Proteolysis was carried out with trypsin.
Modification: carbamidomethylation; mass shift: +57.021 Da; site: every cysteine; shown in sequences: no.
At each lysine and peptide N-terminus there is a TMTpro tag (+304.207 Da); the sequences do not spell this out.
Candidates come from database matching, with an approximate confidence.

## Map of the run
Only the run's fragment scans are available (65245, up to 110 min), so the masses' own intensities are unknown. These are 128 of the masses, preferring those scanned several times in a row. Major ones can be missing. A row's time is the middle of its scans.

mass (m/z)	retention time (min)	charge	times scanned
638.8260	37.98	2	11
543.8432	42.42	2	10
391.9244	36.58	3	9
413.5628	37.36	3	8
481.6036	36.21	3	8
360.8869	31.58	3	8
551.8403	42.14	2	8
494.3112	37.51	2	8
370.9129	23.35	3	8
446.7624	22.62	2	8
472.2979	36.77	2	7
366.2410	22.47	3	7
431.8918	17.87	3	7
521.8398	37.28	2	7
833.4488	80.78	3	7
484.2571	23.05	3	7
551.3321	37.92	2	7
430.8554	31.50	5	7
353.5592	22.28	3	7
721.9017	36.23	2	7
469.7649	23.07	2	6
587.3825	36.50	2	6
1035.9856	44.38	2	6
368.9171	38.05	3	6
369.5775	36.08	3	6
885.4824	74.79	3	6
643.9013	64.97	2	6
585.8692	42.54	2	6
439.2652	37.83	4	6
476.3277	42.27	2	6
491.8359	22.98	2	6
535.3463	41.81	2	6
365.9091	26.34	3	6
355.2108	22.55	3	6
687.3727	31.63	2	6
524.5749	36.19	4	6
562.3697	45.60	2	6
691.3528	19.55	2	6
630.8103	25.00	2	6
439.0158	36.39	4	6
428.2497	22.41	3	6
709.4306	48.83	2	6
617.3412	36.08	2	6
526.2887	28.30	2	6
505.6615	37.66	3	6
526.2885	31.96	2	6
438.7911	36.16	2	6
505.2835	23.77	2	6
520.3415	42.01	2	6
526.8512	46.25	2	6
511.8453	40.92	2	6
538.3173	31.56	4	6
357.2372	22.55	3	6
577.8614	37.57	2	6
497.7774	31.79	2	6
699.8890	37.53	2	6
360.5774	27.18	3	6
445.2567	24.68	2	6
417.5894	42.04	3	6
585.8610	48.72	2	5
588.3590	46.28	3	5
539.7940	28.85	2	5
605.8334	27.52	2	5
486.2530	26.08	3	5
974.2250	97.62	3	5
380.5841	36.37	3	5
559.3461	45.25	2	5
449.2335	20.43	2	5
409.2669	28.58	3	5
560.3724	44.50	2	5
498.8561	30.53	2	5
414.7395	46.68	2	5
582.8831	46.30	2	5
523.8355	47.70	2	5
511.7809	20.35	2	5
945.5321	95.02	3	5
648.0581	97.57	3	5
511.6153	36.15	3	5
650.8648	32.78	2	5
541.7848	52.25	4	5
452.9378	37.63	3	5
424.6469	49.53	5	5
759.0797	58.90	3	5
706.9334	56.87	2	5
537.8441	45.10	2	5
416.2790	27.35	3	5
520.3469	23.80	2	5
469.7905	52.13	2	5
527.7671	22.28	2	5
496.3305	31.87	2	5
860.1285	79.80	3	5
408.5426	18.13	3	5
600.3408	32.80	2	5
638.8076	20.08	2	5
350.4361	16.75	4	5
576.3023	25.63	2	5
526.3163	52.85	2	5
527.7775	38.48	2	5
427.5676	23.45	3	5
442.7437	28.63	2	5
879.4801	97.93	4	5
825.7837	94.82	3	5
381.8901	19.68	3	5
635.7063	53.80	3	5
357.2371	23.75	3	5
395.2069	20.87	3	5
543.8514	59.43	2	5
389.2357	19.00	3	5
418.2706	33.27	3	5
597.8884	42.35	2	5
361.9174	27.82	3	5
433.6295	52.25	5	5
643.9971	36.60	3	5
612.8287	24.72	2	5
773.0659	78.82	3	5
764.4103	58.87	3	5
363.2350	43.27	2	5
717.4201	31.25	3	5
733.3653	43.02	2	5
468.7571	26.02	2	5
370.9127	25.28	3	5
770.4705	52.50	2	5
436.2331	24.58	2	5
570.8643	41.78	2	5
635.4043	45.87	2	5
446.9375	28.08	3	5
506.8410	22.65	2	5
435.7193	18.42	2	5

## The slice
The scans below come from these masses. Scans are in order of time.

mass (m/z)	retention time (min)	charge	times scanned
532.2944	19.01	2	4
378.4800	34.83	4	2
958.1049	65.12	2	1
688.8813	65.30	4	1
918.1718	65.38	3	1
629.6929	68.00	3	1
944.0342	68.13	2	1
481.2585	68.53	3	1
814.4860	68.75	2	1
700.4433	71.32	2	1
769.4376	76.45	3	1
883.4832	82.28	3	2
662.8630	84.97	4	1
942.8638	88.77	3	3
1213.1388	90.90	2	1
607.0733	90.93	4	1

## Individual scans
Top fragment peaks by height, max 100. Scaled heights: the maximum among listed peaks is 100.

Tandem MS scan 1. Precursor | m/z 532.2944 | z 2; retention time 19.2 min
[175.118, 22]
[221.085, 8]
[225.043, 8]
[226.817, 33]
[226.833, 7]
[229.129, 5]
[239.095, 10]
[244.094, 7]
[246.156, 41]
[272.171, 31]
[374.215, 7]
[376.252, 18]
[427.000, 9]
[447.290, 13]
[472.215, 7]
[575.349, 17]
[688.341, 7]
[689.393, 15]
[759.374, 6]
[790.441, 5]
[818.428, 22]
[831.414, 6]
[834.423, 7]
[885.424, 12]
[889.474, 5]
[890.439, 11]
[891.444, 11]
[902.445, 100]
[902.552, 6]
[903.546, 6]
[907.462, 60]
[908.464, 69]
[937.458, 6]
Fragment assignments:
- y1 +R, 175.118
- y2 +A, 246.156
- y6, 688.341
- b1 +A, 376.252
- b2 +A, 447.290
- b3 +Q, 575.349
- b4 +N, 689.393
- b5 +E, 818.428
- b6 +A, 889.474
- y2-NH3, 229.129
- y4-NH3, 472.215
- a5, 790.441
Top candidate: AAQNEAR (prob. 0.99)

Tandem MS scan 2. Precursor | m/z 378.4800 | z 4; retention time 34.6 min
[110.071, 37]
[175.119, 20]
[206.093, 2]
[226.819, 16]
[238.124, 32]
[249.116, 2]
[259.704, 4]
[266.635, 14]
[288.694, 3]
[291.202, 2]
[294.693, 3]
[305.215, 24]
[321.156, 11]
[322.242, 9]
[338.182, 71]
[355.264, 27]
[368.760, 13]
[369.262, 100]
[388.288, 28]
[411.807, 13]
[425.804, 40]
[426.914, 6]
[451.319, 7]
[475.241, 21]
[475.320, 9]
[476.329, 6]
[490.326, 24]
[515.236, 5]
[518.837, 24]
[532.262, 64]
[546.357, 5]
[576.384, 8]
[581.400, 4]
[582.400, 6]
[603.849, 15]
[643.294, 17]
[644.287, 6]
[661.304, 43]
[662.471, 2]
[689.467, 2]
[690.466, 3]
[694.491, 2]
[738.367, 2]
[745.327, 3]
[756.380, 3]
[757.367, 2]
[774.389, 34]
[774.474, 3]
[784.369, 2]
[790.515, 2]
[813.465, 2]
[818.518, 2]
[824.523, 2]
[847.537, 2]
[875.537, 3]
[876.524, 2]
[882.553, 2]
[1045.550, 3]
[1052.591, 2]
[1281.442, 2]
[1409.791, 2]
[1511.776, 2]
Fragment assignments:
- y1 +R, 175.119
- y2 +Y, 338.182
- y3 +H, 475.241
- y3^2, 238.124
- y4 +G, 532.262
- y4^2, 266.635
- y5 +E, 661.304
- y6 +L, 774.389
- b1^2 +K, 369.262
- b2^2 +L, 425.804
- b3^2 +E, 490.326
- b4^2 +G, 518.837
- y2-NH3, 321.156
- y4-NH3, 515.236
- y5-H2O, 643.294
- y6-H2O, 756.380
- y6-NH3, 757.367
- imm H, 110.071
- intact tag, 305.215
Top candidate: KLEGHYR (prob. 0.99)

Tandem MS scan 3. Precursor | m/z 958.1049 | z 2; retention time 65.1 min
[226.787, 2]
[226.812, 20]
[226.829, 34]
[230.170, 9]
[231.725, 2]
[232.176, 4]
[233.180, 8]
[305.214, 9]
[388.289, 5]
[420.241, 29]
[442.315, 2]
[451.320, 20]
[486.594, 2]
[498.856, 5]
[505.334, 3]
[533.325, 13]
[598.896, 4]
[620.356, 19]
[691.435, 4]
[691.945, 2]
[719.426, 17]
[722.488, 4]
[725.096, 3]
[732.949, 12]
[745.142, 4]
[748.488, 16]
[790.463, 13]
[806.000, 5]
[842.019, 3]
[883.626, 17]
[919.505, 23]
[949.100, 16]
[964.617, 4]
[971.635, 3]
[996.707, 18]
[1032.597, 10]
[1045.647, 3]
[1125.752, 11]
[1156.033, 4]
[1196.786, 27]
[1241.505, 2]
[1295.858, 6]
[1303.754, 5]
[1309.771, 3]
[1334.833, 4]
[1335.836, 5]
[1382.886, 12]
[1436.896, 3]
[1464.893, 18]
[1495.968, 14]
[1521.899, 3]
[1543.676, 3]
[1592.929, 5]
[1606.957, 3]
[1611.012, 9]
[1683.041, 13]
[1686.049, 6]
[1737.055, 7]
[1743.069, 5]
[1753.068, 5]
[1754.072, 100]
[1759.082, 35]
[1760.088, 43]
Fragment assignments:
- y1 +K, 451.320
- y2 +K, 883.626
- y3 +L, 996.707
- y4 +E, 1125.752
- y5 +A, 1196.786
- y5^2, 598.896
- y6 +V, 1295.858
- y7 +S, 1382.886
- y7^2, 691.945
- y8 +L, 1495.968
- y8^2, 748.488
- b1 +D, 420.241
- b2 +L, 533.325
- b3 +S, 620.356
- b4 +V, 719.426
- b5 +A, 790.463
- b6 +E, 919.505
- b7 +L, 1032.597
- b8 +K, 1464.893
- b8^2, 732.949
- a2, 505.334
- a4, 691.435
- a8, 1436.896
- precursor-H2O^2, 949.100
- intact tag, 305.214
Top candidate: DLSVAELKK (prob. 0.99)

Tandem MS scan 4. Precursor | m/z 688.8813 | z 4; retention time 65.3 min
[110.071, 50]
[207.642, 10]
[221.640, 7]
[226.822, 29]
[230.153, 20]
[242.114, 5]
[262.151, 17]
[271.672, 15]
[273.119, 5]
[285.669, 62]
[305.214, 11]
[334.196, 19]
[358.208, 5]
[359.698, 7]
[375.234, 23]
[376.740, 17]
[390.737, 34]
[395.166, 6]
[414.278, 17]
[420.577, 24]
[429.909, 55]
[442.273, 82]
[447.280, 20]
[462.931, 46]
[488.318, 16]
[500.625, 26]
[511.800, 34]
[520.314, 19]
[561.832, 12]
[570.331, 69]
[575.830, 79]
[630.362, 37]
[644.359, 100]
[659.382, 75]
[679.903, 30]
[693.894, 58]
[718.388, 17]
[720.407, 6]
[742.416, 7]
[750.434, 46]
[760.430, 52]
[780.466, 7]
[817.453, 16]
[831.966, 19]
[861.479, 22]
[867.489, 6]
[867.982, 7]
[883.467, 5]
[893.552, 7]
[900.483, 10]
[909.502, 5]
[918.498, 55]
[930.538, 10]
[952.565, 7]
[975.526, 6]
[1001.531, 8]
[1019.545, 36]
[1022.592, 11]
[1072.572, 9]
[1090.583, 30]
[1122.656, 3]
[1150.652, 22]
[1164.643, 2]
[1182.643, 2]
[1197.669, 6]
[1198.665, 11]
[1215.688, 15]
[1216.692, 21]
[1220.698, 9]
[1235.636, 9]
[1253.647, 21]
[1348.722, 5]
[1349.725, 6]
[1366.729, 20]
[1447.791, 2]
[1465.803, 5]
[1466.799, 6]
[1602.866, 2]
Fragment assignments:
- y2 +SR, 262.151
- y3 +I, 375.234
- y4 +L, 488.318
- y6 +GN, 659.382
- y7 +T, 760.430
- y8 +T, 861.479
- y9 +G, 918.498
- y10 +T, 1019.545
- y11 +A, 1090.583
- y12 +Y, 1253.647
- y13 +L, 1366.729
- y14 +V, 1465.803
- y15 +H, 1602.866
- b1 +H, 442.273
- b1^2, 221.640
- b2 +Q, 570.331
- b2^2, 285.669
- b3^2 +P, 334.196
- b4 +L, 780.466
- b4^2, 390.737
- b5 +L, 893.552
- b5^2, 447.280
- b6 +E, 1022.592
- b6^2, 511.800
- b7 +Q, 1150.652
- b7^2, 575.830
- b8^2 +H, 644.359
- b8^3, 429.909
- b9^2 +V, 693.894
- b9^3, 462.931
- b10^2 +L, 750.434
- b10^3, 500.625
- b11^2 +Y, 831.966
- b12^2 +A, 867.489
- y3-NH3, 358.208
- y7-H2O, 742.416
- y9-H2O, 900.483
- y10-H2O, 1001.531
- y11-H2O, 1072.572
- y12-H2O, 1235.636
- y13-H2O, 1348.722
- y14-H2O, 1447.791
- b13-NH3^2, 909.502
- a1, 414.278
- a7, 1122.656
- int. TGN, 273.119
- int. EQH, 395.166
- int. PLLEQH, 718.388
- imm H, 110.071
- intact tag, 305.214
- y13-H2O iso1, 1349.725
- y14 iso1, 1466.799
Top candidate: HQPLLEQHVLYATGTTGNLISR (prob. 0.99)

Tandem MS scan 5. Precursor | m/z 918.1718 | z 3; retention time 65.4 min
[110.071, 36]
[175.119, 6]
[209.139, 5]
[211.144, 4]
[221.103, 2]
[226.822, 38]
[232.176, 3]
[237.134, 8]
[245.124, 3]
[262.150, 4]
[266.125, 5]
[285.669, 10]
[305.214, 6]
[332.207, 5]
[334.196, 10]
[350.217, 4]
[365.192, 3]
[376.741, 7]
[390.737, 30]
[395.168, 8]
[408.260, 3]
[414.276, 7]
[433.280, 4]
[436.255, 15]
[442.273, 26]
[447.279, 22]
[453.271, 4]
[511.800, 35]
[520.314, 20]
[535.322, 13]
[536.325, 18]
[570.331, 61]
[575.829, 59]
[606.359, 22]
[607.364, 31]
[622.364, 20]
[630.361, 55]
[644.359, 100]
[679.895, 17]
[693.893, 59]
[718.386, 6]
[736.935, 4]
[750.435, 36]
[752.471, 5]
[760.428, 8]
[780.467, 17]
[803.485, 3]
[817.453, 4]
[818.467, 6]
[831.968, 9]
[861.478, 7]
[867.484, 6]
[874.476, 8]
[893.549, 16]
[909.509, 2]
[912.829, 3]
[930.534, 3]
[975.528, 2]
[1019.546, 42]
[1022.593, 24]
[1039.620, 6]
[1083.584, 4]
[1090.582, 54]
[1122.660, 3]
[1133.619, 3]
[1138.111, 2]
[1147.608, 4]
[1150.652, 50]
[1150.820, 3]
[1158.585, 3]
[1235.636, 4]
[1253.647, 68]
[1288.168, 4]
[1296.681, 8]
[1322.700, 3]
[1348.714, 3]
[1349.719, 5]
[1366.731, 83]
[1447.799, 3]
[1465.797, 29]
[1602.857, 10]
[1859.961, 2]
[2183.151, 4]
The same neutral mass as scan 4, in a different charge state and at about the same time. The peaks in common include scan 4's y7, y8, y10, y11, y12, y13, y14 and y15.
Fragment assignments:
- y1 +R, 175.119
- y2 +S, 262.150
- y7, 760.428
- y8 +T, 861.478
- y10 +TG, 1019.546
- y11 +A, 1090.582
- y12 +Y, 1253.647
- y13 +L, 1366.731
- y14 +V, 1465.797
- y15 +H, 1602.857
- y17 +EQ, 1859.961
- b1 +H, 442.273
- b2 +Q, 570.331
- b2^2, 285.669
- b3^2 +P, 334.196
- b4 +L, 780.467
- b4^2, 390.737
- b5 +L, 893.549
- b5^2, 447.279
- b6 +E, 1022.593
- b6^2, 511.800
- b7 +Q, 1150.652
- b7^2, 575.829
- b8^2 +H, 644.359
- b9^2 +V, 693.893
- b10^2 +L, 750.435
- b11^2 +Y, 831.968
- b12^2 +A, 867.484
- y2-NH3, 245.124
- y12-H2O, 1235.636
- y13-H2O, 1348.714
- y14-H2O, 1447.799
- y20-NH3^2, 1083.584
- y21-NH3^2, 1147.608
- b7-NH3, 1133.619
- a1, 414.276
- a4, 752.471
- a7, 1122.660
- int. HV-CO, 209.139
- int. PL, 211.144
- int. HV, 237.134
- int. QH, 266.125
- int. HVL, 350.217
- int. QHV, 365.192
- int. EQH, 395.168
- int. PLLE, 453.271
- int. PLLEQH, 718.386
- imm H, 110.071
- intact tag, 305.214
- y13-H2O iso1, 1349.719
Top candidate: HQPLLEQHVLYATGTTGNLISR (prob. 0.99)

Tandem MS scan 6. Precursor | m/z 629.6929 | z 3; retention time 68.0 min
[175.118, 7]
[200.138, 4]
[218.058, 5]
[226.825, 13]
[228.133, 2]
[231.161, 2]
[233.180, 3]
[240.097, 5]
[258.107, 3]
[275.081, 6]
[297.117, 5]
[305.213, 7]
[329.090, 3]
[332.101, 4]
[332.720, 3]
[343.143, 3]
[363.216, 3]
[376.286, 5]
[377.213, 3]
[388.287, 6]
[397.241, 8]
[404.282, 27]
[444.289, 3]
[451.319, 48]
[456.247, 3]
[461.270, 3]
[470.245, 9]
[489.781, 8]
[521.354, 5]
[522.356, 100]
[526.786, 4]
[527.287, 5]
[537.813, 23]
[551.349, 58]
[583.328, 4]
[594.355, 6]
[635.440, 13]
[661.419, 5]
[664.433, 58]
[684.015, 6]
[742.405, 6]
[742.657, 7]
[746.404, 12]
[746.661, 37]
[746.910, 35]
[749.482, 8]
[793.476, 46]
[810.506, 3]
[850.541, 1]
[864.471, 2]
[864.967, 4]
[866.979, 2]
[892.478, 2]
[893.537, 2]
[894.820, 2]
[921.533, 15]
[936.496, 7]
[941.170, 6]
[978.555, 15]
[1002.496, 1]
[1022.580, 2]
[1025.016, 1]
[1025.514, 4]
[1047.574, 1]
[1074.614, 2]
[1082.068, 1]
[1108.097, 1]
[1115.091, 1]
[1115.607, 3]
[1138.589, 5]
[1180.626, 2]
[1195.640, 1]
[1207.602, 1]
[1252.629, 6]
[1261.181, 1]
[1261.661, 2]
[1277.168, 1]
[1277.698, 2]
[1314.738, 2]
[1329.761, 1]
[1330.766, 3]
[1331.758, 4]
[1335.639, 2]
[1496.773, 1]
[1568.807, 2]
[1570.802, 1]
Fragment assignments:
- y1 +K, 451.319
- y2 +A, 522.356
- y3 +I, 635.440
- y4 +N, 749.482
- b1 +V, 404.282
- b2 +F, 551.349
- b3 +I, 664.433
- b4 +E, 793.476
- b5 +Q, 921.533
- b6 +G, 978.555
- b7 +C, 1138.589
- b8 +N, 1252.629
- y5-NH3, 892.478
- a1, 376.286
- a5, 893.537
- int. NI-CO, 200.138
- int. GC, 218.058
- int. NI, 228.133
- int. EQ-H2O, 240.097
- int. EQ, 258.107
- int. CN, 275.081
- int. GCN, 332.101
- intact tag, 305.213
Top candidate: VFIEQGCNIAK (prob. 0.99)

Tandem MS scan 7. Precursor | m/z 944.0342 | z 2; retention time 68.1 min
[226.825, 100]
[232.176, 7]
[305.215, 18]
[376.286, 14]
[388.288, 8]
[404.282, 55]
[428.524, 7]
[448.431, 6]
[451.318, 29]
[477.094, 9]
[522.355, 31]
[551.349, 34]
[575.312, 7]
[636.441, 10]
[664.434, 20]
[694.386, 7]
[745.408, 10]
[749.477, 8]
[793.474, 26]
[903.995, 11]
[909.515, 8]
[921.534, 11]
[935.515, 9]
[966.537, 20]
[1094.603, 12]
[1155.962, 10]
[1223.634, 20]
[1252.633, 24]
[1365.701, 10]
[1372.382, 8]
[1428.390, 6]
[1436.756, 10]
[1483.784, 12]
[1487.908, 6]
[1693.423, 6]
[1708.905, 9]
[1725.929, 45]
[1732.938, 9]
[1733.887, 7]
Same neutral mass as scan 6, in a different charge state and at about the same time. Shared peaks include that scan's b2, b3, b4, b5, b8, y1, y2 and y4.
Fragment assignments:
- y1 +K, 451.318
- y2 +A, 522.355
- y4 +NI, 749.477
- y5 +C, 909.515
- y6 +G, 966.537
- y7 +Q, 1094.603
- y8 +E, 1223.634
- y10 +FI, 1483.784
- b1 +V, 404.282
- b2 +F, 551.349
- b3 +I, 664.434
- b4 +E, 793.474
- b5 +Q, 921.534
- b8 +GCN, 1252.633
- b9 +I, 1365.701
- b10 +A, 1436.756
- a1, 376.286
- a3, 636.441
- precursor-NH3^2, 935.515
- intact tag, 305.215
Top candidate: VFIEQGCNIAK (prob. 0.99)

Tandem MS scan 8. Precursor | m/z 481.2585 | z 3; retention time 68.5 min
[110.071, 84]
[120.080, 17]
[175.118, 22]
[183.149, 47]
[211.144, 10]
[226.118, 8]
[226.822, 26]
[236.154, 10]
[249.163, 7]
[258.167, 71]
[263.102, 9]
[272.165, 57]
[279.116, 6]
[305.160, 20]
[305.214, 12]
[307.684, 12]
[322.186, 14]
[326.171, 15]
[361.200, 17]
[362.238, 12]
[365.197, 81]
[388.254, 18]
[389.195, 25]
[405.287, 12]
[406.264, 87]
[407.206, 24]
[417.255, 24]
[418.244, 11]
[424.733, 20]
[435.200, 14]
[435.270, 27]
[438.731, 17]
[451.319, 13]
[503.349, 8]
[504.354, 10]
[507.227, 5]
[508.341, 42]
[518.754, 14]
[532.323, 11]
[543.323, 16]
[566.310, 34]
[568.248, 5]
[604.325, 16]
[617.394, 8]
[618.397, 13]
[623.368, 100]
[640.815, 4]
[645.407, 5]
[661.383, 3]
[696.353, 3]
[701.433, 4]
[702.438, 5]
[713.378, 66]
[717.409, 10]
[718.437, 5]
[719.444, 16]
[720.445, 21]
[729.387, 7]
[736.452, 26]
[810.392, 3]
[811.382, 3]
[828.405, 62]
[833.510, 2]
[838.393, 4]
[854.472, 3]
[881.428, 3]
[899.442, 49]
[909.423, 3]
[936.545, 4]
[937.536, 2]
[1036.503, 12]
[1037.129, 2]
Fragment assignments:
- y1 +R, 175.118
- y2 +F, 322.186
- y3 +L, 435.270
- y4 +M, 566.310
- y5 +F, 713.378
- y6 +D, 828.405
- y7 +A, 899.442
- y8 +H, 1036.503
- y8^2, 518.754
- b1 +T, 406.264
- b2 +H, 543.323
- b2^2, 272.165
- b3^2 +A, 307.684
- b4 +D, 729.387
- b4^2, 365.197
- b5^2 +F, 438.731
- y2-NH3, 305.160
- y3-NH3, 418.244
- y5-NH3, 696.353
- y6-H2O, 810.392
- y6-NH3, 811.382
- y7-H2O, 881.428
- int. DF, 263.102
- int. FM, 279.116
- int. DFML, 507.227
- imm H, 110.071
- imm F, 120.080
- intact tag, 305.214
Top candidate: THADFMLFR (prob. 0.99)

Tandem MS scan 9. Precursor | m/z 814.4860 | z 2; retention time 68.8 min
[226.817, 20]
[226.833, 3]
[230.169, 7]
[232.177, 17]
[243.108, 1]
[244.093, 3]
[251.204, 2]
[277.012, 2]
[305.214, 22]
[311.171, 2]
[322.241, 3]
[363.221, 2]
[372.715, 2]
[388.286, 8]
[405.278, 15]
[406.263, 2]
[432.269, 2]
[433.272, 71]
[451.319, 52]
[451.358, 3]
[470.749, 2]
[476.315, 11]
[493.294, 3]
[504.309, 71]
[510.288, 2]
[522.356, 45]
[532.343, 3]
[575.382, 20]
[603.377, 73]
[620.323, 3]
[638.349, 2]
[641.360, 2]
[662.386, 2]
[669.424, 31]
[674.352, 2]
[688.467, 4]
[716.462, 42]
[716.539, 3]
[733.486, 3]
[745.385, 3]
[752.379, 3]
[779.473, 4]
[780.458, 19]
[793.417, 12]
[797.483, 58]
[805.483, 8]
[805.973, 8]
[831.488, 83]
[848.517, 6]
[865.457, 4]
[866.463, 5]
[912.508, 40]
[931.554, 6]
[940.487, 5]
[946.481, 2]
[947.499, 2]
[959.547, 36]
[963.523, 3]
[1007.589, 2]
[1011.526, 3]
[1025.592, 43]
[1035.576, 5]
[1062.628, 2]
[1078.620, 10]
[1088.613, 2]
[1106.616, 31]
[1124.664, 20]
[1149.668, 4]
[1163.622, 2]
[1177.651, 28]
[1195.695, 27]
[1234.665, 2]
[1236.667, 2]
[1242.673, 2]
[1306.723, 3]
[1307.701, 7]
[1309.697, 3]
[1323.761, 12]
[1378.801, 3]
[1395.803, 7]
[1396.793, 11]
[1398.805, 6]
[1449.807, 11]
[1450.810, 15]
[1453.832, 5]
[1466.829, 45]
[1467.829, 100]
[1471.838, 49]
Fragment assignments:
- y1 +K, 451.319
- y2 +A, 522.356
- y3 +F, 669.424
- y4 +Q, 797.483
- y5 +D, 912.508
- y6 +L, 1025.592
- y7 +V, 1124.664
- y8 +A, 1195.695
- b1 +Q, 433.272
- b2 +A, 504.309
- b3 +V, 603.377
- b4 +L, 716.462
- b5 +D, 831.488
- b6 +Q, 959.547
- b7 +F, 1106.616
- b8 +A, 1177.651
- y4-H2O, 779.473
- y4-NH3, 780.458
- y6-H2O, 1007.589
- b7-H2O, 1088.613
- a1, 405.278
- a2, 476.315
- a3, 575.382
- a4, 688.467
- a6, 931.554
- a7, 1078.620
- precursor-H2O^2, 805.483
- precursor-NH3^2, 805.973
- int. DQ, 244.093
- intact tag, 305.214
Top candidate: QAVLDQFAK (prob. 0.99)

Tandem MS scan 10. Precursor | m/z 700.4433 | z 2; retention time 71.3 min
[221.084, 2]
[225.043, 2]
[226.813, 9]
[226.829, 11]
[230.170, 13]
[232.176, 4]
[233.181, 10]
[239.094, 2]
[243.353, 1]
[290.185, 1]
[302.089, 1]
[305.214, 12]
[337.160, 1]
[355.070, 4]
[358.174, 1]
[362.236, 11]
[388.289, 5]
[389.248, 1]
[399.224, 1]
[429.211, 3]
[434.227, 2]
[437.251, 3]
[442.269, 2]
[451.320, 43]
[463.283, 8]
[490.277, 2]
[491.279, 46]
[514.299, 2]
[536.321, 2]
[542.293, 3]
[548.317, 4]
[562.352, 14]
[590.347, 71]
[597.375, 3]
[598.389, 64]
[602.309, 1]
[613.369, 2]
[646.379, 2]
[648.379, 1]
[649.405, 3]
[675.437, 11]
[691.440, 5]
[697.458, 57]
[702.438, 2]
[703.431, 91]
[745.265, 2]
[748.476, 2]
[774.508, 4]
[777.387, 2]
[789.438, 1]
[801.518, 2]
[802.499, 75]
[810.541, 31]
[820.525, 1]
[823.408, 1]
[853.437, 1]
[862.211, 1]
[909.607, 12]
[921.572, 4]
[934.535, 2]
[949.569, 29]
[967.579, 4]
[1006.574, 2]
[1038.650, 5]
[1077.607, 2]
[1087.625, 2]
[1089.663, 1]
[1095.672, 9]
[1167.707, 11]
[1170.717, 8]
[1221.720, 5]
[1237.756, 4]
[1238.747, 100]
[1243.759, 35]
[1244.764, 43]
Fragment assignments:
- y1 +K, 451.320
- y2 +F, 598.389
- y3 +V, 697.458
- y4 +I, 810.541
- y5 +V, 909.607
- y6 +E, 1038.650
- b1 +G, 362.236
- b2 +E, 491.279
- b3 +V, 590.347
- b4 +I, 703.431
- b5 +V, 802.499
- b6 +F, 949.569
- a2, 463.283
- a3, 562.352
- a4, 675.437
- a5, 774.508
- a6, 921.572
- precursor-H2O^2, 691.440
- intact tag, 305.214
Top candidate: GEVIVFK (prob. 0.99)

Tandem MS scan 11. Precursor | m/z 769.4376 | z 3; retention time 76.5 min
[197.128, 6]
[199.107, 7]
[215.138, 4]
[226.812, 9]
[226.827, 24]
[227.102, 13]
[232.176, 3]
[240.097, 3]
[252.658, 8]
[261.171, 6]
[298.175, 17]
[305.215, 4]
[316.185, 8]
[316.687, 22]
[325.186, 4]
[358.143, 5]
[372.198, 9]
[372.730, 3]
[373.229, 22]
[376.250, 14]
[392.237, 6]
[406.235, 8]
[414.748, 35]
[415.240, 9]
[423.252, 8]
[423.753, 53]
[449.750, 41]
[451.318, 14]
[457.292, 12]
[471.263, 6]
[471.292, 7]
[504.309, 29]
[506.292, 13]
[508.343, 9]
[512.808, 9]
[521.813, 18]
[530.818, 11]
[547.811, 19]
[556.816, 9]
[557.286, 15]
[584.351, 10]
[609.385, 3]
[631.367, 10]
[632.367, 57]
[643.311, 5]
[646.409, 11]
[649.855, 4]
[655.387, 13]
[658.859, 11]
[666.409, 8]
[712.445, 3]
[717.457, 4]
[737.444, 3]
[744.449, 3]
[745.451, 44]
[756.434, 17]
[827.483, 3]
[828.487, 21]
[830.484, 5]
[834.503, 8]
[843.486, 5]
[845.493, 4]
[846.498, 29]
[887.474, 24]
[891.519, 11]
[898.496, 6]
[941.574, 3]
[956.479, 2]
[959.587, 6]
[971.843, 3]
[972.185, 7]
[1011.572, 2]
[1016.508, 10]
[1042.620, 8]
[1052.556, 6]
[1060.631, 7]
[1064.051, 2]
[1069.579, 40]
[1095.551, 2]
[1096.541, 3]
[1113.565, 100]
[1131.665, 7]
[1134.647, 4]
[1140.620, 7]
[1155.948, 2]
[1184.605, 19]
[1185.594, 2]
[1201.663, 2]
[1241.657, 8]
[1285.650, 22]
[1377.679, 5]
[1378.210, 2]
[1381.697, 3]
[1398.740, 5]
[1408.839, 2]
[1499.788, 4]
Fragment assignments:
- y1 +K, 451.318
- y2 +G, 508.343
- y3 +T, 609.385
- y4 +G, 666.409
- y5 +A, 737.444
- y6 +P, 834.503
- y7 +G, 891.519
- b3 +ILD, 646.409
- b4^2 +H, 392.237
- b5 +D, 898.496
- b5^2, 449.750
- b6 +I, 1011.572
- b6^2, 506.292
- b7^2 +T, 556.816
- b9^2 +FG, 658.859
- b7-H2O^2, 547.811
- b9-H2O^2, 649.855
- intact tag, 305.215
Top candidate: ILDHDITFGVGPAGTGK (prob. 0.99)

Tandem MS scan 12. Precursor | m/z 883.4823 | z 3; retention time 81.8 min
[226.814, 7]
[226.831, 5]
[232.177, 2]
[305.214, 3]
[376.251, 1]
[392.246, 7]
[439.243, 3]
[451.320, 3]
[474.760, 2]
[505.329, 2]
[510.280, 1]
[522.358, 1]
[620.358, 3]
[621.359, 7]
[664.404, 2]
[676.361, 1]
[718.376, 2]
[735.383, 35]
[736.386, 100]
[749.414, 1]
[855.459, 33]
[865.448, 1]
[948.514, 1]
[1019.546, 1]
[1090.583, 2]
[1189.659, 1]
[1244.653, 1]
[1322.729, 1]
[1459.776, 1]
Fragment assignments:
- y1 +K, 451.320
- y9, 1322.729
- y10 +H, 1459.776
- b1 +A, 376.251
- b4 +MIE, 749.414
- b7 +AGA, 948.514
- b8 +A, 1019.546
- b9 +A, 1090.583
- b10 +V, 1189.659
- intact tag, 305.214
Top candidate: AMIEAGAAAVHFED[-18.0106]QLASVK (prob. 0.15) or AMIEAGAAAVHFEDQLAS[-18.0106]VK (prob. 0.10) or AMIEAGAAAVHFE[-18.0106]DQLASVK (prob. 0.05)

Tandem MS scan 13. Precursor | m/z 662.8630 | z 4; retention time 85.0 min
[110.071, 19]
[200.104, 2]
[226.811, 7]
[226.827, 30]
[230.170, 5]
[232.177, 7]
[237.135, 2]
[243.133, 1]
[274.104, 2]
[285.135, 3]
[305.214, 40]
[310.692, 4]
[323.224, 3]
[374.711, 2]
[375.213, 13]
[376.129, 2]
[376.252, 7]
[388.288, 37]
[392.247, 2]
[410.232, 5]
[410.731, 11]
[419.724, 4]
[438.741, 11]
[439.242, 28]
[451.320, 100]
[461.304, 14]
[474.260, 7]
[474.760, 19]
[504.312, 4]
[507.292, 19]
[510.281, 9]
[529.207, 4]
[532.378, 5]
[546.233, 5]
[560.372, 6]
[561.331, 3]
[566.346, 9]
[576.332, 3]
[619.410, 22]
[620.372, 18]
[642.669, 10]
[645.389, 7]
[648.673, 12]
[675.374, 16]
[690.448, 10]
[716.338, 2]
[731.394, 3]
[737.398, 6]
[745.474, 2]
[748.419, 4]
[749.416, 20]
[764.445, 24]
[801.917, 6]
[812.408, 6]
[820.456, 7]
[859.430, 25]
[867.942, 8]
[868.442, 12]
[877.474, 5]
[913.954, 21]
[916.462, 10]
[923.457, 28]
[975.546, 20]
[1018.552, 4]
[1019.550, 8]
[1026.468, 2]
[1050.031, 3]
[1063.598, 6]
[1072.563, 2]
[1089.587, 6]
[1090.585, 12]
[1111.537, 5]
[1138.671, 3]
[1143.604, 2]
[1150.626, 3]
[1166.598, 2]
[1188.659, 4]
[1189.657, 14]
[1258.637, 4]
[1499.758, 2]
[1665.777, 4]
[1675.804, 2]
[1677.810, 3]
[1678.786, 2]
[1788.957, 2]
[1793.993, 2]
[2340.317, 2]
Fragment assignments:
- y1 +K, 451.320
- y3 +S[-18.0106]V, 619.410
- y4 +A, 690.448
- b1 +A, 376.252
- b2 +M, 507.292
- b3 +I, 620.372
- b4 +E, 749.416
- b5 +A, 820.456
- b6 +G, 877.474
- b8 +AA, 1019.550
- b9 +A, 1090.585
- b10 +V, 1189.657
- b12^2 +HF, 737.398
- b13^2 +E, 801.917
- b14^2 +D, 859.430
- b15^2 +Q, 923.457
- b18^2 +LAS[-18.0106], 1050.031
- y2-H2O, 532.378
- int. AGA, 200.104
- int. HFED, 529.207
- imm H, 110.071
- intact tag, 305.214
Top candidate: AMIEAGAAAVHFEDQLAS[-18.0106]VK (prob. 0.75)

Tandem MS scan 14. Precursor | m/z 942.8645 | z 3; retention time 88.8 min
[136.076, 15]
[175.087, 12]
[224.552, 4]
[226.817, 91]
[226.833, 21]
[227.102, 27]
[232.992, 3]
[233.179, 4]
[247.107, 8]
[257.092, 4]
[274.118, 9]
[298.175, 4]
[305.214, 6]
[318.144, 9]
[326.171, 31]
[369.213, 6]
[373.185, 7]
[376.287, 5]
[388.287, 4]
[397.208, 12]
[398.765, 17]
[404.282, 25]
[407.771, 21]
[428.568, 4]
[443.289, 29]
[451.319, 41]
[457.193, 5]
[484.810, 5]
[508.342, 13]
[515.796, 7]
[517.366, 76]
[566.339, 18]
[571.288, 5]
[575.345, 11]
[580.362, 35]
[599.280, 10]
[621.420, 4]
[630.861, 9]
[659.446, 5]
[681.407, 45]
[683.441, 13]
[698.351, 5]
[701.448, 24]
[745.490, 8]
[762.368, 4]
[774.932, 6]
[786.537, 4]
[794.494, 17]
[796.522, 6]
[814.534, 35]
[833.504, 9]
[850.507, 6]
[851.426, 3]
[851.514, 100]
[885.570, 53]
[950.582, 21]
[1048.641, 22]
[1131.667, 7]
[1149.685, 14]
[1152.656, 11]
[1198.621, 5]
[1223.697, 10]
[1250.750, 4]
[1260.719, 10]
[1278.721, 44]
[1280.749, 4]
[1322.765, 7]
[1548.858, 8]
Fragment assignments:
- y1 +K, 451.319
- y2 +E, 580.362
- y3 +T, 681.407
- y8, 1548.858
- y8^2, 774.932
- b3^2 +FER, 369.213
- b4 +L, 850.507
- b8, 1278.721
- b8-H2O^2, 630.861
- imm Y, 136.076
- intact tag, 305.214
Top candidate: FERLDLEAKGNYTTEK (prob. 0.40)

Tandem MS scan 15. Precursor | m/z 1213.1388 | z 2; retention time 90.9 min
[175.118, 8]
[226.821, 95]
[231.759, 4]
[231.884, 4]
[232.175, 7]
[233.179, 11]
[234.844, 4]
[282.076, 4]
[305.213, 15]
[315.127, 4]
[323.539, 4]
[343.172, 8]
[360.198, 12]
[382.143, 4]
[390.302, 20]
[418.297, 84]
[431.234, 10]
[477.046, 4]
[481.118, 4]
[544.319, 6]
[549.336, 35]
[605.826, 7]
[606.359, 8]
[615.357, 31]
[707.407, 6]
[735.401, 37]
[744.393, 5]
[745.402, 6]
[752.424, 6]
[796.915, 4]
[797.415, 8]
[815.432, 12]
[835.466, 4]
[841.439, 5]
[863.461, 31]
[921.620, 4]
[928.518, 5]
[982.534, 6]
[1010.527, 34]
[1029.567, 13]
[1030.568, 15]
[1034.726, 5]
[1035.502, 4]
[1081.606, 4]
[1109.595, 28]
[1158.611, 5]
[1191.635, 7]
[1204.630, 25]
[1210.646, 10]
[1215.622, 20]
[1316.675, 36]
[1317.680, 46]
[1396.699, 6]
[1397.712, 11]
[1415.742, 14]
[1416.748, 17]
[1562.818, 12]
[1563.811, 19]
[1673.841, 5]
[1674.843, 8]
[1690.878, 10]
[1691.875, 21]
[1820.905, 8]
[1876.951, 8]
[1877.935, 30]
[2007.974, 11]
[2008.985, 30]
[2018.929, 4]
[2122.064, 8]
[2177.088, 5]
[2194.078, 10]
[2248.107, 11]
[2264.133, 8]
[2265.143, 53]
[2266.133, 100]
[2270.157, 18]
Fragment assignments:
- y1 +R, 175.118
- y3 +NA, 360.198
- y4 +A, 431.234
- y5 +L, 544.319
- y6 +A, 615.357
- y7 +E, 744.393
- y8 +A, 815.432
- y9 +I, 928.518
- y10 +T, 1029.567
- y11 +E, 1158.611
- y12 +G, 1215.622
- y13 +T, 1316.675
- y14 +V, 1415.742
- y15 +F, 1562.818
- y16 +Q, 1690.878
- y18 +GE, 1876.951
- y19 +M, 2007.974
- b1 +L, 418.297
- b2 +M, 549.336
- b3 +G, 606.359
- b4 +E, 735.401
- b5 +Q, 863.461
- b6 +F, 1010.527
- b7 +V, 1109.595
- b8 +T, 1210.646
- b10 +GE, 1396.699
- y3-NH3, 343.172
- y8-H2O, 797.415
- y16-NH3, 1673.841
- a1, 390.302
- a4, 707.407
- a5, 835.466
- a6, 982.534
- a7, 1081.606
- precursor-NH3^2, 1204.630
- int. GEQ, 315.127
- intact tag, 305.213
- y10 iso1, 1030.568
- y13 iso1, 1317.680
- y14 iso1, 1416.748
- y15 iso1, 1563.811
- y16-NH3 iso1, 1674.843
- y16 iso1, 1691.875
Top candidate: LMGEQFVTGETIAEALANAR (prob. 0.99)

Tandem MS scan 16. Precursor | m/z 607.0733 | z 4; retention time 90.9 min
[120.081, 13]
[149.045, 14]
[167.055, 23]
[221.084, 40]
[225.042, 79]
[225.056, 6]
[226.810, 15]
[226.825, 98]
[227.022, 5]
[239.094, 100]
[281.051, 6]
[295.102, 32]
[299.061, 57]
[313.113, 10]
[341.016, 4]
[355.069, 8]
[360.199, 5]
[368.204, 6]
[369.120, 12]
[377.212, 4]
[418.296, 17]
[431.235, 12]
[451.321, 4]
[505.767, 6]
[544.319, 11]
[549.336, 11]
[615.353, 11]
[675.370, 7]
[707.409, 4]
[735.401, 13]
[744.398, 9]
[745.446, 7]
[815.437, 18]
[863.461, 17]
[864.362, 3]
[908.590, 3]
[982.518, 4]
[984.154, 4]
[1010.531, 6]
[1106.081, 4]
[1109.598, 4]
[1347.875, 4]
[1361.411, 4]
The same neutral mass as scan 15, at another charge and at about the same time. The peaks in common include that scan's b6, b7, y3, y4, y5, y6, y7 and y8.
Fragment assignments:
- y3 +NAR, 360.199
- y4 +A, 431.235
- y5 +L, 544.319
- y6 +A, 615.353
- y7 +E, 744.398
- y8 +A, 815.437
- b1 +L, 418.296
- b2 +M, 549.336
- b4 +GE, 735.401
- b5 +Q, 863.461
- b6 +F, 1010.531
- b7 +V, 1109.598
- a4, 707.409
- imm F, 120.081
Top candidate: LMGEQFVTGETIAEALANAR (prob. 0.99)

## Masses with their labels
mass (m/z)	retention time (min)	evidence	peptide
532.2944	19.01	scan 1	AAQNEAR
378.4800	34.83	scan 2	KLEGHYR
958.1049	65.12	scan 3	DLSVAELKK
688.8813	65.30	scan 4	HQPLLEQHVLYATGTTGNLISR
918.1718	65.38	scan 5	HQPLLEQHVLYATGTTGNLISR
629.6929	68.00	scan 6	VFIEQGCNIAK
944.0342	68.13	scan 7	VFIEQGCNIAK
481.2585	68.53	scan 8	THADFMLFR
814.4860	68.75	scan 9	QAVLDQFAK
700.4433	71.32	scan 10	GEVIVFK
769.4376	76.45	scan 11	ILDHDITFGVGPAGTGK
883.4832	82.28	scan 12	AMIEAGAAAVHFED[-18.0106]QLASVK (only a guess)
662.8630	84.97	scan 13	AMIEAGAAAVHFEDQLAS[-18.0106]VK (uncertain)
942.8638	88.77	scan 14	FERLDLEAKGNYTTEK (only a guess)
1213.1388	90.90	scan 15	LMGEQFVTGETIAEALANAR
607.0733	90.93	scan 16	LMGEQFVTGETIAEALANAR